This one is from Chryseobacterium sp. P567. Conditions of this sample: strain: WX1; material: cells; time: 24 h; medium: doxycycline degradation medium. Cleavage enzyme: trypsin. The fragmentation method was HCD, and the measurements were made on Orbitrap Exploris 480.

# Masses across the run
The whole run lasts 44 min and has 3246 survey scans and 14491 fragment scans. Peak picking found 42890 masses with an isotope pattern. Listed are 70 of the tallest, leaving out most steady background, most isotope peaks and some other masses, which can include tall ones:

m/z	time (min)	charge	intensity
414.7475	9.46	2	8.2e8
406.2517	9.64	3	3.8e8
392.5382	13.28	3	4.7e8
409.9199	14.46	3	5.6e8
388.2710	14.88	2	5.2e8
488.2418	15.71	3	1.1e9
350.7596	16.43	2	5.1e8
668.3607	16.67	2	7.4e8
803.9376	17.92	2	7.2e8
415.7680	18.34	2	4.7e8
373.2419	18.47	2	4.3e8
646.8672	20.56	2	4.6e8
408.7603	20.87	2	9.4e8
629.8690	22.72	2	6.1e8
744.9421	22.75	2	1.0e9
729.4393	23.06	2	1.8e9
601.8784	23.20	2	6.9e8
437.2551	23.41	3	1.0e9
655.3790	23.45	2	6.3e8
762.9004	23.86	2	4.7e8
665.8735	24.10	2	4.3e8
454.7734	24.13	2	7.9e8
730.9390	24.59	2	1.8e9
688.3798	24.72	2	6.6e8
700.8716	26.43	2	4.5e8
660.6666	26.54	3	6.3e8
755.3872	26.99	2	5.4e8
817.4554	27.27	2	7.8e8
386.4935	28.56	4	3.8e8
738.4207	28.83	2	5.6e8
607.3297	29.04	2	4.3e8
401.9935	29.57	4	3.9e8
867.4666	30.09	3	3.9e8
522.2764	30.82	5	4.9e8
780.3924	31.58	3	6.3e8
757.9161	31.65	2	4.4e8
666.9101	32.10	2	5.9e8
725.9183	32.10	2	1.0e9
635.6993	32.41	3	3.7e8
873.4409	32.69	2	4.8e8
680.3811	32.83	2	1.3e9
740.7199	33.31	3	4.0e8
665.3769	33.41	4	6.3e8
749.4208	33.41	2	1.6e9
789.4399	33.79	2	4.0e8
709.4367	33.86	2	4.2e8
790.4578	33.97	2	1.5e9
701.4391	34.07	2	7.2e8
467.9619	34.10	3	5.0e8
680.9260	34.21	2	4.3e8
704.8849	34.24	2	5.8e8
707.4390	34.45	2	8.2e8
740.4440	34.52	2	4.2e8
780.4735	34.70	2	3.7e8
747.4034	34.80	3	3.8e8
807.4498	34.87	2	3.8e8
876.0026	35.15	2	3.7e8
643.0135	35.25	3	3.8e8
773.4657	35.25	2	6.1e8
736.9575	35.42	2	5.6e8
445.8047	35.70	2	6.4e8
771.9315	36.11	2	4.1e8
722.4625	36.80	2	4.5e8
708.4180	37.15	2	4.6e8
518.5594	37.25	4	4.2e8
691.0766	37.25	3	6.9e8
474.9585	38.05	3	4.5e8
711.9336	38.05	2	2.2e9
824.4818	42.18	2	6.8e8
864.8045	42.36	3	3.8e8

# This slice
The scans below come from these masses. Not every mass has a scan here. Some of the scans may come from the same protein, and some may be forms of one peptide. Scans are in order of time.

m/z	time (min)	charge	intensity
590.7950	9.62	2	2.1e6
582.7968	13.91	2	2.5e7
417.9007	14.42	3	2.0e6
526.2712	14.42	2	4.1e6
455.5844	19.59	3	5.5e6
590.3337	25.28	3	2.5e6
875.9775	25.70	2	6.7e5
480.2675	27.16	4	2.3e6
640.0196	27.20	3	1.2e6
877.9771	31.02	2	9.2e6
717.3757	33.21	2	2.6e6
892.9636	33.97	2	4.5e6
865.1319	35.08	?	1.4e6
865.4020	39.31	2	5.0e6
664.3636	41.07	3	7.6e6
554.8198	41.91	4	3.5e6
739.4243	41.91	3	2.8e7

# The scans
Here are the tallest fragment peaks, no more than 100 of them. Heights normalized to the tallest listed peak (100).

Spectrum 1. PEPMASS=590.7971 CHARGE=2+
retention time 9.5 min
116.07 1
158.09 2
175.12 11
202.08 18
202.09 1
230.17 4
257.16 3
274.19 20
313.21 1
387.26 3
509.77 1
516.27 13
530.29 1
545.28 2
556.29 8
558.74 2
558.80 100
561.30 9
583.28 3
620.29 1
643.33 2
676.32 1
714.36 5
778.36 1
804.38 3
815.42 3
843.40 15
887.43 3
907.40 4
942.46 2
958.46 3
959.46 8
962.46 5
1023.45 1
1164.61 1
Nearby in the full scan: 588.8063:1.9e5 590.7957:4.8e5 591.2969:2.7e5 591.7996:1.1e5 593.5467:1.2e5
ID: [+229.1629]-M[+15.9949]QDSAEVR
Match confidence: high, 99%
Alternative assignments: none
Peak annotations: y1 = 175.12 | y2 = 274.19 | y5 = 561.30 | y6 = 676.32 | y7 = 804.38 | b3 = 620.29 | b5 = 778.36 | b6 = 907.40 | y1-NH3 = 158.09 | y2-NH3 = 257.16 | b3-CH4SO = 556.29 | b4-CH4SO = 643.33 | b5-CH4SO = 714.36 | b6-CH4SO = 843.40 | parent-CH4SO 2+ = 558.80 | whole tag = 230.17

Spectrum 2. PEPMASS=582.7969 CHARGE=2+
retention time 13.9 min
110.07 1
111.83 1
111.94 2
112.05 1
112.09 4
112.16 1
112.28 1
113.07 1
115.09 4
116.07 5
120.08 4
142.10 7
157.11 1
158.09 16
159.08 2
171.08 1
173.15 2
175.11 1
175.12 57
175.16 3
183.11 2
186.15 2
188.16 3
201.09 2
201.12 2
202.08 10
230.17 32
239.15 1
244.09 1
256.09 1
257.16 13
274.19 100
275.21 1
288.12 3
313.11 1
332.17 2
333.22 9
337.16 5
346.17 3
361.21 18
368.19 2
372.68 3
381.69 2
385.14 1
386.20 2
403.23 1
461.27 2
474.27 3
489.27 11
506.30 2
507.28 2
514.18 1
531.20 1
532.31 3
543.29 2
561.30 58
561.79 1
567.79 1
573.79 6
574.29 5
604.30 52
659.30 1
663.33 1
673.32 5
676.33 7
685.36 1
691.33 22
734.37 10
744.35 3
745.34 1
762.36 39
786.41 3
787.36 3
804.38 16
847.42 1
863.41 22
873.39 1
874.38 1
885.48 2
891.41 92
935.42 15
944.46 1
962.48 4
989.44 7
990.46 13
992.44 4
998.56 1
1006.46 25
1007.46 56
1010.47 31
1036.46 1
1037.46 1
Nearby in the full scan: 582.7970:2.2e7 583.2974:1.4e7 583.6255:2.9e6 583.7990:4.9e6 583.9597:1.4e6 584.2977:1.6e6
Against scan 1, the neutral mass is about 16.00 Da lighter. The peaks in common include that scan's y1, y2, y5, y6 and y7. Moved by the same mass: that scan's b3 to 604.30, b5 to 762.36, b6 to 891.41.
ID: [+229.1629]-MQDSAEVR
Match confidence: high, 99%
Alternative assignments: none
Peak annotations: y1 = 175.12 | y2 = 274.19 | y3 = 403.23 | y4 = 474.27 | y5 = 561.30 | y6 = 676.33 | y7 = 804.38 | b1 = 361.21 | b2 = 489.27 | b3 = 604.30 | b4 = 691.33 | b5 = 762.36 | b6 = 891.41 | y1-H2O = 157.11 | y1-NH3 = 158.09 | y2-NH3 = 257.16 | y3-NH3 = 386.20 | y5-H2O = 543.29 | y6-NH3 = 659.30 | y7-NH3 = 787.36 | b4-H2O = 673.32 | b5-H2O = 744.35 | b5-NH3 = 745.34 | b6-H2O = 873.39 | b6-NH3 = 874.38 | a1 = 333.22 | a2 = 461.27 | a4 = 663.33 | a5 = 734.37 | a6 = 863.41 | parent-H2O 2+ = 573.79 | parent-NH3 2+ = 574.29 | int. SA = 159.08 | int. AE = 201.09 | int. QD = 244.09 | int. SAE = 288.12 | immonium R-NH3 = 112.09 | whole tag = 230.17

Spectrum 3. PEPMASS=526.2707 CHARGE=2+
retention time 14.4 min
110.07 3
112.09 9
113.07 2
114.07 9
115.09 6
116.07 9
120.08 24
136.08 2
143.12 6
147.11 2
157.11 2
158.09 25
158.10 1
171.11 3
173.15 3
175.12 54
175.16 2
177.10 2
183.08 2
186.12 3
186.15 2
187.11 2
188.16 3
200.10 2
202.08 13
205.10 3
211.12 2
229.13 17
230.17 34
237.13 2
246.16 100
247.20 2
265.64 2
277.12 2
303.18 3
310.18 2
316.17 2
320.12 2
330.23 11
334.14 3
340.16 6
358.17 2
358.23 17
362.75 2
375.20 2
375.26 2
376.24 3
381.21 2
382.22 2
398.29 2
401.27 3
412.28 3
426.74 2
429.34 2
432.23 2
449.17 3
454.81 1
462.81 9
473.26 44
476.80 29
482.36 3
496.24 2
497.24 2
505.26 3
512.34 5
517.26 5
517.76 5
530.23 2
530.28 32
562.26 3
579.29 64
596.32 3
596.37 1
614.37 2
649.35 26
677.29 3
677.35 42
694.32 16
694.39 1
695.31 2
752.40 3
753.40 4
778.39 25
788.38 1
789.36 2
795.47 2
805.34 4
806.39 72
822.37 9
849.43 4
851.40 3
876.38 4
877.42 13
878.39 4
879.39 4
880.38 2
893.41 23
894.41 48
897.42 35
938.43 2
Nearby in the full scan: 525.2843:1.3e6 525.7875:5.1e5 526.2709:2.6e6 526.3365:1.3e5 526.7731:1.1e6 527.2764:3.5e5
ID: [+229.1629]-QDGFEAR
Match confidence: high, 99%
Alternative assignments: none
Peak annotations: y1 = 175.12 | y2 = 246.16 | y3 = 375.20 | y5 = 579.29 | y6 = 694.32 | b1 = 358.23 | b2 = 473.26 | b3 = 530.28 | b4 = 677.35 | b5 = 806.39 | b6 = 877.42 | y1-H2O = 157.11 | y1-NH3 = 158.09 | y2-NH3 = 229.13 | y3-NH3 = 358.17 | y5-NH3 = 562.26 | y6-NH3 = 677.29 | b5-H2O = 788.38 | b5-NH3 = 789.36 | a1 = 330.23 | a4 = 649.35 | a5 = 778.39 | a6 = 849.43 | parent-H2O 2+ = 517.26 | parent-NH3 2+ = 517.76 | int. GF-CO = 177.10 | int. GF = 205.10 | int. FE = 277.12 | int. DGF = 320.12 | int. GFE = 334.14 | int. DGFE = 449.17 | immonium R-NH3 = 112.09 | immonium F = 120.08 | whole tag = 230.17

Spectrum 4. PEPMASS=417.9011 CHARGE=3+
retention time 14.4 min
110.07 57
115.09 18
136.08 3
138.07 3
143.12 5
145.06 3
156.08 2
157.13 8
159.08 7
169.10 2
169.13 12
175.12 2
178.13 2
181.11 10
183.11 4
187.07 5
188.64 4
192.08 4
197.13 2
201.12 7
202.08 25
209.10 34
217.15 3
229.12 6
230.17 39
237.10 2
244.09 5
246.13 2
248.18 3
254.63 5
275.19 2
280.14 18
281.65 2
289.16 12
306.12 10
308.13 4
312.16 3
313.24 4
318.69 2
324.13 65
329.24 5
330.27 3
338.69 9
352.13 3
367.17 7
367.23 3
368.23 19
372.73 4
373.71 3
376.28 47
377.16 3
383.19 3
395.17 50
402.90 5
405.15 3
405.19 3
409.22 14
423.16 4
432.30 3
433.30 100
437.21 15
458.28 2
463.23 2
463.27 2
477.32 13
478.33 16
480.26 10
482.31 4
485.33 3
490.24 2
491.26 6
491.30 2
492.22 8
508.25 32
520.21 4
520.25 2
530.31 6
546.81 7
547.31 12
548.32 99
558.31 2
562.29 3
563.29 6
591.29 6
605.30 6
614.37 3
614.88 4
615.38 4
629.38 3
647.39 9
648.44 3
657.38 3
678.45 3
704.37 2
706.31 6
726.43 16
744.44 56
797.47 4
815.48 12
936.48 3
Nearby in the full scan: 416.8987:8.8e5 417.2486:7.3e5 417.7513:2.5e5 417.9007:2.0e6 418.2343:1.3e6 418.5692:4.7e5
ID: IDAHAPVDGK[+229.1629]
Match confidence: high, 99%
Alternative assignments: none
Peak annotations: y1 = 376.28 | y1 2+ = 188.64 | y2 = 433.30 | y2 2+ = 217.15 | y3 = 548.32 | y4 = 647.39 | y5 = 744.44 | y5 2+ = 372.73 | y6 = 815.48 | b2 = 229.12 | b4 = 437.21 | b5 = 508.25 | b5 2+ = 254.63 | b6 = 605.30 | b7 = 704.37 | y3-H2O = 530.31 | y4-H2O = 629.38 | y5-H2O = 726.43 | y6-H2O = 797.47 | b5-H2O = 490.24 | a2 = 201.12 | a4 = 409.22 | a5 = 480.26 | int. DA-CO = 159.08 | int. AP = 169.10 | int. PV-CO = 169.13 | int. AH-CO = 181.11 | int. DA = 187.07 | int. PV = 197.13 | int. AH = 209.10 | int. AHA = 280.14 | int. PVD = 312.16 | int. DAH = 324.13 | int. APVD = 383.19 | int. DAHA = 395.17 | immonium H = 110.07 | whole tag = 230.17

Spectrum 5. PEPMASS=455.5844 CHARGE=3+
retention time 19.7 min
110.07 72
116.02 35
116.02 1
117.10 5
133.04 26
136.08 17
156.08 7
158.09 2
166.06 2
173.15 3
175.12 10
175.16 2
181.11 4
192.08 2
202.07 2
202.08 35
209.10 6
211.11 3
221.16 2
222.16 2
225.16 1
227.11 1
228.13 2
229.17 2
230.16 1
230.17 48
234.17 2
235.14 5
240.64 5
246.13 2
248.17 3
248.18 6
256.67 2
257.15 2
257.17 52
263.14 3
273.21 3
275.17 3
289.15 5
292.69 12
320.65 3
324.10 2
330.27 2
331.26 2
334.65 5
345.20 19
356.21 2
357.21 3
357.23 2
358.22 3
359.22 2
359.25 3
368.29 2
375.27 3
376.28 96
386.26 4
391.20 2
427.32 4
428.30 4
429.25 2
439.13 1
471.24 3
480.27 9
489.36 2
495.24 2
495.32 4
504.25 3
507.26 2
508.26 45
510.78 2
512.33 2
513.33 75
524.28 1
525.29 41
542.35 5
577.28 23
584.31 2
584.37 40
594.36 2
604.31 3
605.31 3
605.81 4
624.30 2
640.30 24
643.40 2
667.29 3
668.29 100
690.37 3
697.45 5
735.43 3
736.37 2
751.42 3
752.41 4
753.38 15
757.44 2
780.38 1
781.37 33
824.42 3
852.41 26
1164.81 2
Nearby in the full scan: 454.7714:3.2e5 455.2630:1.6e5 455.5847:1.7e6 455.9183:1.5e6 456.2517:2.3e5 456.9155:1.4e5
ID: [+229.1629]-DYC[+57.0215]IAHK[+229.1629]
Match confidence: high, 99%
Alternative assignments: none
Peak annotations: y1 = 376.28 | y2 = 513.33 | y2 2+ = 257.17 | y3 = 584.37 | y3 2+ = 292.69 | y4 = 697.45 | y6 2+ = 510.78 | b1 = 345.20 | b2 = 508.26 | b3 = 668.29 | b4 = 781.37 | b5 = 852.41 | b6 2+ = 495.24 | y1-NH3 = 359.25 | y2-H2O = 495.32 | a2 = 480.27 | a3 = 640.30 | a4 = 753.38 | a5 = 824.42 | int. AH-CO = 181.11 | int. AH = 209.10 | int. YC[+57.0215] = 324.10 | immonium H = 110.07 | immonium C(cam) = 133.04 | immonium Y = 136.08 | whole tag = 230.17

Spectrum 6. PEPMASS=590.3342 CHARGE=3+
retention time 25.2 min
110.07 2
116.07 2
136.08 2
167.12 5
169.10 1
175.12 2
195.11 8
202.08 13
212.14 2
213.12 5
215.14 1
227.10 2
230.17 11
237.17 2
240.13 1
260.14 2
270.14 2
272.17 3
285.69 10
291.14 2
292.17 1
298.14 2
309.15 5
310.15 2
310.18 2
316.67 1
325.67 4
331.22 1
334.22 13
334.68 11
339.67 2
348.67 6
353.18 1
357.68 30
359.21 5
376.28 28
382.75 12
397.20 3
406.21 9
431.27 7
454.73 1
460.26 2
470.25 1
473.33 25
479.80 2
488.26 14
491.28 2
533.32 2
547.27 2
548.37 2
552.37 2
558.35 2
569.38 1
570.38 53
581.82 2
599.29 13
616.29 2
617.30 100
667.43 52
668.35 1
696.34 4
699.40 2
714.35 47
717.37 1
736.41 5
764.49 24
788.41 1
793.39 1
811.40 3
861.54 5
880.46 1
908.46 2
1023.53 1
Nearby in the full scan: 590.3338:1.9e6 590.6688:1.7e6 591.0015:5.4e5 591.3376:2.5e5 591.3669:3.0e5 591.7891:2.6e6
ID: [+229.1629]-EEEPPPPPPPPK[+229.1629]
Match confidence: high, 99%
Alternative assignments: none
Peak annotations: y1 = 376.28 | y2 = 473.33 | y2 2+ = 237.17 | y3 = 570.38 | y3 2+ = 285.69 | y4 = 667.43 | y4 2+ = 334.22 | y5 = 764.49 | y5 2+ = 382.75 | y6 = 861.54 | y6 2+ = 431.27 | y7 2+ = 479.80 | b1 = 359.21 | b2 = 488.26 | b3 = 617.30 | b4 = 714.35 | b5 = 811.40 | b6 = 908.46 | y3-H2O = 552.37 | b2-H2O = 470.25 | b3-H2O = 599.29 | b4-H2O = 696.34 | b5-H2O = 793.39 | a1 = 331.22 | a2 = 460.26 | a6 = 880.46 | int. PP-CO = 167.12 | int. PP = 195.11 | int. EP = 227.10 | int. PPP = 292.17 | whole tag = 230.17

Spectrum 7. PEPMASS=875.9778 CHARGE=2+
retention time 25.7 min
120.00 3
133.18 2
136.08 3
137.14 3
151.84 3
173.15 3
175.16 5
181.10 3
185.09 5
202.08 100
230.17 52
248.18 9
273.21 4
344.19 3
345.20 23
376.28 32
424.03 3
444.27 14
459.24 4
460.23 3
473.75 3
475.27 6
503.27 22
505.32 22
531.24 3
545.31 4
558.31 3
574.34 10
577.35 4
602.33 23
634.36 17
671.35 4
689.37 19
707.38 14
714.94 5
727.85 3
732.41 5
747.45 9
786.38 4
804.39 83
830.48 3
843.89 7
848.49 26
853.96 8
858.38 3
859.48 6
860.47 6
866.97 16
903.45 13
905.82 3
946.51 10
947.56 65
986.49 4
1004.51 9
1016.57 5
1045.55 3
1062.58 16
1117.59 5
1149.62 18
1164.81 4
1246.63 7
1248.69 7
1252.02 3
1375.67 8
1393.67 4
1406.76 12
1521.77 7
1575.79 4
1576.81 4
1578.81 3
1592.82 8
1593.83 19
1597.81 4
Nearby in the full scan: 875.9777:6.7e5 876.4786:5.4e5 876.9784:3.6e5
ID: [+229.1629]-DGTVSN[+0.9840]VTIEEK[+229.1629]
Match confidence: high, 99%
Alternative assignments: none
Peak annotations: y1 = 376.28 | y2 = 505.32 | y3 = 634.36 | y4 = 747.45 | y5 = 848.49 | y6 = 947.56 | y7 = 1062.58 | y8 = 1149.62 | y9 = 1248.69 | y11 = 1406.76 | b1 = 345.20 | b3 = 503.27 | b4 = 602.33 | b5 = 689.37 | b6 = 804.39 | b7 = 903.45 | b8 = 1004.51 | b9 = 1117.59 | b10 = 1246.63 | b11 = 1375.67 | y5-H2O = 830.48 | y7-NH3 = 1045.55 | b5-H2O = 671.35 | b6-H2O = 786.38 | b8-H2O = 986.49 | a3 = 475.27 | a4 = 574.34 | parent-H2O 2+ = 866.97 | whole tag = 230.17

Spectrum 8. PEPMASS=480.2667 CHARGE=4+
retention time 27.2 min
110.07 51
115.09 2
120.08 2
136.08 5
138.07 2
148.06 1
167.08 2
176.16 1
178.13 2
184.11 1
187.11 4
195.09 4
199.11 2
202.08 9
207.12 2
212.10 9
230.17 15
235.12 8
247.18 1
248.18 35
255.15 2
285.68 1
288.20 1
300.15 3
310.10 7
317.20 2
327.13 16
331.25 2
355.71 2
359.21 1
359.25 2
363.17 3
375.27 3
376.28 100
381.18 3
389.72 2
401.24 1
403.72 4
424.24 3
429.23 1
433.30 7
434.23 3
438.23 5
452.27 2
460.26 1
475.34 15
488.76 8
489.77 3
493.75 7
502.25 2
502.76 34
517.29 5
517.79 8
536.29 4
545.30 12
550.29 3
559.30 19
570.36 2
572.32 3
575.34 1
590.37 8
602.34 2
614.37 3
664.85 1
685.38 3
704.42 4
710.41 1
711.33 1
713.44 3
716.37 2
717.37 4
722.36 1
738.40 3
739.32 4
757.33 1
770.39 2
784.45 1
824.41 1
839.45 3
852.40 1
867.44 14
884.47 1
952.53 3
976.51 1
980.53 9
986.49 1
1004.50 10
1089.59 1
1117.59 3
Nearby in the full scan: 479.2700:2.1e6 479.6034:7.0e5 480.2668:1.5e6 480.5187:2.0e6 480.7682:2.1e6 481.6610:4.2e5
ID: [+229.1629]-HPTFYEIPNDVK[+229.1629]
Match confidence: high, 99%
Alternative assignments: none
Peak annotations: y1 = 376.28 | y2 = 475.34 | y3 = 590.37 | y4 = 704.42 | y5 2+ = 401.24 | b5 2+ = 438.23 | b6 = 1004.50 | b6 2+ = 502.76 | b7 = 1117.59 | b7 2+ = 559.30 | b9 2+ = 664.85 | b10 2+ = 722.36 | y1-NH3 = 359.25 | b5-H2O 2+ = 429.23 | b6-H2O = 986.49 | b6-H2O 2+ = 493.75 | b7-H2O 2+ = 550.29 | a6 = 976.51 | a7 = 1089.59 | int. PN-CO = 184.11 | int. PT = 199.11 | int. PN = 212.10 | int. PND = 327.13 | immonium H = 110.07 | immonium F = 120.08 | immonium Y = 136.08 | whole tag = 230.17

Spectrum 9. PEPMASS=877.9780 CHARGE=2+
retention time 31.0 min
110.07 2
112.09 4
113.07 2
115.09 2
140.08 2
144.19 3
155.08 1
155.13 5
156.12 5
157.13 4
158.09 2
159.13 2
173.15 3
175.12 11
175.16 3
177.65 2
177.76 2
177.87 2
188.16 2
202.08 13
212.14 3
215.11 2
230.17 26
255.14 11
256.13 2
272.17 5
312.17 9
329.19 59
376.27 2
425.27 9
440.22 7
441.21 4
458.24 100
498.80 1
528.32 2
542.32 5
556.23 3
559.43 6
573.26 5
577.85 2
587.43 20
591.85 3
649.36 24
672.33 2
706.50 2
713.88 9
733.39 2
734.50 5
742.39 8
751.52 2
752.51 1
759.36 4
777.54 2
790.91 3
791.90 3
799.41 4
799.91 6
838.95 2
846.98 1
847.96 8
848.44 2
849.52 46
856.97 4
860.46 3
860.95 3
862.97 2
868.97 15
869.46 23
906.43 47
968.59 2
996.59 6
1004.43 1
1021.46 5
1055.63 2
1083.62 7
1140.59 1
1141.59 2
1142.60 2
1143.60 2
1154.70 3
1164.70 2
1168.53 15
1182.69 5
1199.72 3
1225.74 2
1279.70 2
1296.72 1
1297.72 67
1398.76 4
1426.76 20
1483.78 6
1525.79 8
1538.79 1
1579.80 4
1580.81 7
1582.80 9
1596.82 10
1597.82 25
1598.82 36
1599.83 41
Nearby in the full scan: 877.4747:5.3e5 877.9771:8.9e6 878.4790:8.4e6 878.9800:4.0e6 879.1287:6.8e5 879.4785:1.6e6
ID: [+229.1629]-K[+229.1629]FDFSVDEGPR
Match confidence: high, 99%
Alternative assignments: none
Peak annotations: y1 = 175.12 | y2 = 272.17 | y3 = 329.19 | y4 = 458.24 | y5 = 573.26 | y6 = 672.33 | y7 = 759.36 | y8 = 906.43 | y9 = 1021.46 | y10 = 1168.53 | b1 = 587.43 | b2 = 734.50 | b3 = 849.52 | b4 = 996.59 | b5 = 1083.62 | b5 2+ = 542.32 | b6 = 1182.69 | b6 2+ = 591.85 | b7 = 1297.72 | b7 2+ = 649.36 | b8 = 1426.76 | b8 2+ = 713.88 | b9 = 1483.78 | b9 2+ = 742.39 | y1-NH3 = 158.09 | y2-NH3 = 255.14 | y3-NH3 = 312.17 | y4-H2O = 440.22 | y4-NH3 = 441.21 | y5-NH3 = 556.23 | y9-NH3 = 1004.43 | b7-H2O = 1279.70 | b9-H2O 2+ = 733.39 | a1 = 559.43 | a2 = 706.50 | a4 = 968.59 | a5 = 1055.63 | a6 = 1154.70 | a8 = 1398.76 | parent-H2O 2+ = 868.97 | parent-NH3 2+ = 869.46 | int. GP = 155.08 | immonium R-NH3 = 112.09 | whole tag = 230.17

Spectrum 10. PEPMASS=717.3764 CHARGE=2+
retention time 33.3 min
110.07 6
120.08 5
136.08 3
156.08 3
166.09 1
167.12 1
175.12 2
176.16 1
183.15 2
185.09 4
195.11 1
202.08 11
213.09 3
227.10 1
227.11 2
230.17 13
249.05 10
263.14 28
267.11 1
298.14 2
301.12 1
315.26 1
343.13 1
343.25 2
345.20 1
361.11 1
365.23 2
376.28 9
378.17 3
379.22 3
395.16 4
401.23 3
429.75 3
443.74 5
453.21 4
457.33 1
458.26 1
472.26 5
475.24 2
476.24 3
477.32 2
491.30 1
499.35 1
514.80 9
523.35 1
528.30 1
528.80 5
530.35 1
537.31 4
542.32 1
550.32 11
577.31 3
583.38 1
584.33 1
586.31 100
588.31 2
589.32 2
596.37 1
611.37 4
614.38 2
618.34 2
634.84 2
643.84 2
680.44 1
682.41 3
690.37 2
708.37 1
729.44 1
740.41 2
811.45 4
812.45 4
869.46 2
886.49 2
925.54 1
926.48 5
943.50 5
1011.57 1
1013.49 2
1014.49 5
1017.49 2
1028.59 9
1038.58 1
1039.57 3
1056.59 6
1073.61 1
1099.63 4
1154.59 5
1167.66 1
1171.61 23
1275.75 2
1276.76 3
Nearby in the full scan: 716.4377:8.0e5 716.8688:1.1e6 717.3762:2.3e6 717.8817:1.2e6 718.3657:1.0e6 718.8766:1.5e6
ID: [+229.1629]-LREEEGLDPF
Match confidence: high, 99%
Alternative assignments: none
Peak annotations: y1 = 166.09 | y2 = 263.14 | y3 = 378.17 | b1 = 343.25 | b2 = 499.35 | b5 = 886.49 | b5 2+ = 443.74 | b6 = 943.50 | b6 2+ = 472.26 | b7 = 1056.59 | b7 2+ = 528.80 | b8 = 1171.61 | b8 2+ = 586.31 | b9 2+ = 634.84 | b3-NH3 = 611.37 | b4-NH3 = 740.41 | b5-NH3 = 869.46 | b6-NH3 = 926.48 | b7-H2O = 1038.58 | b7-NH3 = 1039.57 | b8-NH3 = 1154.59 | b8-H2O 2+ = 577.31 | a1 = 315.26 | a7 = 1028.59 | parent-H2O 2+ = 708.37 | int. DP-CO = 185.09 | int. DP = 213.09 | immonium F = 120.08 | whole tag = 230.17

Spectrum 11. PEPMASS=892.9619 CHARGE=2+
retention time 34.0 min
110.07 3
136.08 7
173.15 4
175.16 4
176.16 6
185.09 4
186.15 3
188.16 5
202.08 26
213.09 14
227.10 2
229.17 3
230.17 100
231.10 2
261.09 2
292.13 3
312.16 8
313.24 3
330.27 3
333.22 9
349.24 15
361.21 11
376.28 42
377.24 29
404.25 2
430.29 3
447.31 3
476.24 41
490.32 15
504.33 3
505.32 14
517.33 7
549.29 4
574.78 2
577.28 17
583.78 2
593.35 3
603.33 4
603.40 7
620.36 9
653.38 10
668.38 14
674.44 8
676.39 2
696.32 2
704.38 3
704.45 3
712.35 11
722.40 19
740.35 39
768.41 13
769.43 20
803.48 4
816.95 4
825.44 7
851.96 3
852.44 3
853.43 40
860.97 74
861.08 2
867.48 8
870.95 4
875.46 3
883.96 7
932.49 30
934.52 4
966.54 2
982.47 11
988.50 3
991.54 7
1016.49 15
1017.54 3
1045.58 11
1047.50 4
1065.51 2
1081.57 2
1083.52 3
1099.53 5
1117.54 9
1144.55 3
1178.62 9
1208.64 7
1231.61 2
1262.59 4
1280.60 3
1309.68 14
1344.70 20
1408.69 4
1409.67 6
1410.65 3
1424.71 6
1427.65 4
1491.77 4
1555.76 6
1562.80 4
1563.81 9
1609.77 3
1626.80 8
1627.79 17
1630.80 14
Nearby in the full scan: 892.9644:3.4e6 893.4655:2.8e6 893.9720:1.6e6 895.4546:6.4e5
ID: [+229.1629]-MDTYIYTYEK[+229.1629]
Match confidence: high, 99%
Alternative assignments: none
Peak annotations: y1 = 376.28 | y2 = 505.32 | y3 = 668.38 | y4 = 769.43 | y5 = 932.49 | y6 = 1045.58 | y7 = 1208.64 | y8 = 1309.68 | y9 = 1424.71 | b1 = 361.21 | b2 = 476.24 | b3 = 577.28 | b4 = 740.35 | b5 = 853.43 | b6 = 1016.49 | b7 = 1117.54 | b8 = 1280.60 | b7-H2O = 1099.53 | b8-H2O = 1262.59 | a1 = 333.22 | a3 = 549.29 | a4 = 712.35 | a5 = 825.44 | a6 = 988.50 | parent-H2O 2+ = 883.96 | immonium Y = 136.08 | whole tag = 230.17

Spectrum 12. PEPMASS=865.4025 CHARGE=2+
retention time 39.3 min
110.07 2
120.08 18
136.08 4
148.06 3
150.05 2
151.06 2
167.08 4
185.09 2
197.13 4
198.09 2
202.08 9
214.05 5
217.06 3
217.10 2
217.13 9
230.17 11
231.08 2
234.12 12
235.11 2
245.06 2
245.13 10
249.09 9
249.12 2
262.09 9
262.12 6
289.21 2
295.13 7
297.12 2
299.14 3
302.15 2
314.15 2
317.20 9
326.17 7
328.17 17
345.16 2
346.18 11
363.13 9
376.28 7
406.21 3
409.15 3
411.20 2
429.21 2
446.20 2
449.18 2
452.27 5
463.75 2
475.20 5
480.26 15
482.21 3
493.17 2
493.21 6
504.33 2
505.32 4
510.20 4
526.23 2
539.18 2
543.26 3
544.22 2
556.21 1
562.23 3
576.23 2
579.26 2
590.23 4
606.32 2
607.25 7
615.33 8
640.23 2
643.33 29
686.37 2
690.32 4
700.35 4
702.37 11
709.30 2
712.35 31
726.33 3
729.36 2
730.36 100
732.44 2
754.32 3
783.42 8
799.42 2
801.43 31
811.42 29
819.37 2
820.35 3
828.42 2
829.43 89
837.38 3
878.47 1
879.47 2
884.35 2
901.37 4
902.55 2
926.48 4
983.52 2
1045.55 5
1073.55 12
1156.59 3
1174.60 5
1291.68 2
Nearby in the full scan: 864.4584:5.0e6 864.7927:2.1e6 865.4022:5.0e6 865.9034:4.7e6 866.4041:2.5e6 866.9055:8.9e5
ID: [+229.1629]-SYYSVPFTM[+15.9949]NFE
Match confidence: high, 99%
Alternative assignments: none
Peak annotations: y1 = 148.06 | y2 = 295.13 | y4 = 556.21 | y7 = 901.37 | b1 = 317.20 | b2 = 480.26 | b3 = 643.33 | b4 = 730.36 | b5 = 829.43 | b6 = 926.48 | b7 = 1073.55 | b8 = 1174.60 | y4-NH3 = 539.18 | y5-NH3 = 640.23 | y7-CH4SO = 837.38 | y7-NH3 = 884.35 | b4-H2O = 712.35 | b5-H2O = 811.42 | b8-H2O = 1156.59 | a1 = 289.21 | a2 = 452.27 | a3 = 615.33 | a4 = 702.37 | a5 = 801.43 | a7 = 1045.55 | int. VP = 197.13 | int. PF-CO = 217.13 | int. TM[+15.9949]-H2O = 231.08 | int. NF-CO = 234.12 | int. PF = 245.13 | int. TM[+15.9949] = 249.09 | int. FT = 249.12 | int. M[+15.9949]N = 262.09 | int. NF = 262.12 | int. PFT-H2O = 328.17 | int. PFT = 346.18 | int. TM[+15.9949]N = 363.13 | int. M[+15.9949]NF = 409.15 | int. PFTM[+15.9949] = 493.21 | int. FTM[+15.9949]N = 510.20 | int. PFTM[+15.9949]N = 607.25 | int. PFTM[+15.9949]NF = 754.32 | immonium F = 120.08 | immonium Y = 136.08 | whole tag = 230.17

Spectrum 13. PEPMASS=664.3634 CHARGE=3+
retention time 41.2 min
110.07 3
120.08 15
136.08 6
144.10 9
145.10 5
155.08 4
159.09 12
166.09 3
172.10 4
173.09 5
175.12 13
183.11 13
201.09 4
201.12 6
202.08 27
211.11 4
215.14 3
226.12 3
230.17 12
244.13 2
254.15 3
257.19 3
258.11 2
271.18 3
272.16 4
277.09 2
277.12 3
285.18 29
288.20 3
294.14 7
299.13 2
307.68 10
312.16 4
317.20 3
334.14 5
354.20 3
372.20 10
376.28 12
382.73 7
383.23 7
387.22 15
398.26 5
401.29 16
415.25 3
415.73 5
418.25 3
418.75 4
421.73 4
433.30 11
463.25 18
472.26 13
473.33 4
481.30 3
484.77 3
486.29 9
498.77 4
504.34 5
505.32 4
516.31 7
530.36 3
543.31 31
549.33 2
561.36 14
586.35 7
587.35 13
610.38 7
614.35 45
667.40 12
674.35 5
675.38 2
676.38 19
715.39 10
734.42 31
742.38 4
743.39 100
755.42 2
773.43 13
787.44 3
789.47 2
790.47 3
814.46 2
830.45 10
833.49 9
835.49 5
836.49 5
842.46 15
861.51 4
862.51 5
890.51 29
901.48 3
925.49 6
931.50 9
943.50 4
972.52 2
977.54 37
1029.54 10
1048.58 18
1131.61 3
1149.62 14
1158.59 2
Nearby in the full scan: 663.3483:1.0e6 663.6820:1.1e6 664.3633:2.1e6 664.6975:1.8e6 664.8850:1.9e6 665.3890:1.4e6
ID: [+229.1629]-GAGAGAEVTASGVFADILR
Match confidence: high, 99%
Alternative assignments: none
Peak annotations: y1 = 175.12 | y2 = 288.20 | y3 = 401.29 | y4 = 516.31 | y5 = 587.35 | y6 = 734.42 | y7 = 833.49 | y8 = 890.51 | y9 = 977.54 | y10 = 1048.58 | y11 = 1149.62 | b3 = 415.25 | b4 = 486.29 | b5 = 543.31 | b6 = 614.35 | b7 = 743.39 | b8 = 842.46 | b9 = 943.50 | b12 = 1158.59 | y2-NH3 = 271.18 | y11-H2O = 1131.61 | b9-H2O = 925.49 | a6 = 586.35 | a7 = 715.39 | a8 = 814.46 | int. TA-CO = 145.10 | int. TA-H2O = 155.08 | int. TA = 173.09 | int. VT-H2O = 183.11 | int. AE = 201.09 | int. VT = 201.12 | int. SGV-H2O = 226.12 | int. SGV = 244.13 | int. VTA-H2O = 254.15 | int. GAE = 258.11 | int. VTA = 272.16 | int. FAD = 334.14 | immonium F = 120.08 | whole tag = 230.17

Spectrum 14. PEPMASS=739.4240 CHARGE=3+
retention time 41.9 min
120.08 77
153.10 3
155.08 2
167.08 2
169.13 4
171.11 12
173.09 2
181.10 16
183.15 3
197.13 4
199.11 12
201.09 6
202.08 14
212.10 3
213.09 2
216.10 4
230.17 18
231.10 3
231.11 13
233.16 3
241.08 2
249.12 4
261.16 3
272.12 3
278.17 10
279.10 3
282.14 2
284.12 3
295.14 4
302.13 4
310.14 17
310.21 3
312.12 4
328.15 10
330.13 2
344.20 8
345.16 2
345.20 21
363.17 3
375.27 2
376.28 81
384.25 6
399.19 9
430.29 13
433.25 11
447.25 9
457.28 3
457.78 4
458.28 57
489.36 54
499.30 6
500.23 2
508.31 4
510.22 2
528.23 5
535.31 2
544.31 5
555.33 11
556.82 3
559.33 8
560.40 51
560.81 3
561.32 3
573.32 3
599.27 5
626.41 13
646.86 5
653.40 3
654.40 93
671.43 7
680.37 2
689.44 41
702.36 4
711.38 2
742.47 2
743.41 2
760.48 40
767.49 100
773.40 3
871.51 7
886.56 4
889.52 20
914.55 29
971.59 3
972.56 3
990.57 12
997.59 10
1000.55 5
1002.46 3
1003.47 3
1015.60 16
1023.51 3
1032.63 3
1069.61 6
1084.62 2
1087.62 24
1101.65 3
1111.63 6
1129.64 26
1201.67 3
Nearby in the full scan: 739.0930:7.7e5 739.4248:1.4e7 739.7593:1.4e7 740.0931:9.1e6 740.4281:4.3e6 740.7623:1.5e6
ID: [+229.1629]-DIPVLFTNPTEAEAIK[+229.1629]
Match confidence: high, 99%
Alternative assignments: none
Peak annotations: y1 = 376.28 | y2 = 489.36 | y3 = 560.40 | y4 = 689.44 | y5 = 760.48 | y6 = 889.52 | y7 = 990.57 | y8 = 1087.62 | y8 2+ = 544.31 | y9 = 1201.67 | b1 = 345.20 | b2 = 458.28 | b3 = 555.33 | b4 = 654.40 | b5 = 767.49 | b6 = 914.55 | b7 = 1015.60 | b8 = 1129.64 | y4-H2O = 671.43 | y5-H2O = 742.47 | y6-H2O = 871.51 | y7-H2O = 972.56 | y8-H2O = 1069.61 | y8-H2O 2+ = 535.31 | b7-H2O = 997.59 | b8-H2O = 1111.63 | a2 = 430.29 | a4 = 626.41 | a6 = 886.56 | a8 = 1101.65 | int. PV-CO = 169.13 | int. PT-CO = 171.11 | int. EA-CO = 173.09 | int. PT-H2O = 181.10 | int. PV = 197.13 | int. PT = 199.11 | int. EA = 201.09 | int. NP = 212.10 | int. TE-H2O = 213.09 | int. TN = 216.10 | int. TE = 231.10 | int. FT-H2O = 231.11 | int. LF-CO = 233.16 | int. FT = 249.12 | int. LF = 261.16 | int. AEA = 272.12 | int. TEA-H2O = 284.12 | int. TEA = 302.13 | int. PTE-H2O = 310.14 | int. IPV = 310.21 | int. EAE-H2O = 312.12 | int. PTE = 328.15 | int. EAE = 330.13 | int. FTN-H2O = 345.16 | int. FTN = 363.17 | int. PTEA = 399.19 | int. PVLF = 457.28 | int. PTEAE = 528.23 | int. PTEAEA = 599.27 | immonium F = 120.08 | whole tag = 230.17

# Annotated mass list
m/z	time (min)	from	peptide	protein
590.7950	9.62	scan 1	[+229.1629]-M[+15.9949]QDSAEVR	ligA
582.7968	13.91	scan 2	[+229.1629]-MQDSAEVR	ligA
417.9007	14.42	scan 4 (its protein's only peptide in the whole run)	IDAHAPVDGK[+229.1629]	Serine hydrolase (A0A411DPF1) (rests on one peptide)
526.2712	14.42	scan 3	[+229.1629]-QDGFEAR	Lipocalin-like domain-containing protein (A0A411DPL8)
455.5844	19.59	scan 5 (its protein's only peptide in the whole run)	[+229.1629]-DYC[+57.0215]IAHK[+229.1629]	accD (rests on one peptide)
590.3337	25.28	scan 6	[+229.1629]-EEEPPPPPPPPK[+229.1629]	TonB family protein (A0A411DI79)
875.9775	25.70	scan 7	[+229.1629]-DGTVSN[+0.9840]VTIEEK[+229.1629]	TonB family protein (A0A411DI79)
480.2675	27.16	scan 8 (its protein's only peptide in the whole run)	[+229.1629]-HPTFYEIPNDVK[+229.1629]	1,2-phenylacetyl-CoA epoxidase subunit B (A0A411DSN4) (rests on one peptide)
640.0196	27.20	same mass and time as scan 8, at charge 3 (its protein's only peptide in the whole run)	[+229.1629]-HPTFYEIPNDVK[+229.1629]	1,2-phenylacetyl-CoA epoxidase subunit B (A0A411DSN4) (rests on one peptide)
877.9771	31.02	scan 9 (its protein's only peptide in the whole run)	[+229.1629]-K[+229.1629]FDFSVDEGPR	acetyl-CoA C-acyltransferase (A0A411DTI6) (rests on one peptide)
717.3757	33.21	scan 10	[+229.1629]-LREEEGLDPF	ligA
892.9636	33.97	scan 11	[+229.1629]-MDTYIYTYEK[+229.1629]	Lipocalin-like domain-containing protein (A0A411DPL8)
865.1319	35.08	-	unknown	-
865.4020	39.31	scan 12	[+229.1629]-SYYSVPFTM[+15.9949]NFE	TonB family protein (A0A411DI79)
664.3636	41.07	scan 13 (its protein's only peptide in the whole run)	[+229.1629]-GAGAGAEVTASGVFADILR	Aspartate kinase (A0A1N7LQG4) (rests on one peptide)
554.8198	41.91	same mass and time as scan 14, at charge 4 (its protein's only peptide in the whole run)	[+229.1629]-DIPVLFTNPTEAEAIK[+229.1629]	UDP-glucose 6-dehydrogenase (A0A411DQY8) (rests on one peptide)
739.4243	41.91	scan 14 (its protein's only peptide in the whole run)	[+229.1629]-DIPVLFTNPTEAEAIK[+229.1629]	UDP-glucose 6-dehydrogenase (A0A411DQY8) (rests on one peptide)

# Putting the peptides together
- Scans 1, 2 and 10: 2 peptides of DNA ligase (ligA, A0A0N0IUA6, Chryseobacterium indologenes). These scans cover residues 185-194 and 207-214 of its 668 residues.
- Scans 3 and 11: 2 peptides of Lipocalin-like domain-containing protein (EU348_14070, A0A411DPL8, Chryseobacterium indologenes). These scans cover residues 38-54 of its 155 residues.
- Scans 6, 7 and 12: 3 peptides of TonB family protein (EU348_01930, A0A411DI79, Chryseobacterium indologenes). These scans cover residues 92-103, 226-237 and 269-280 of its 280 residues.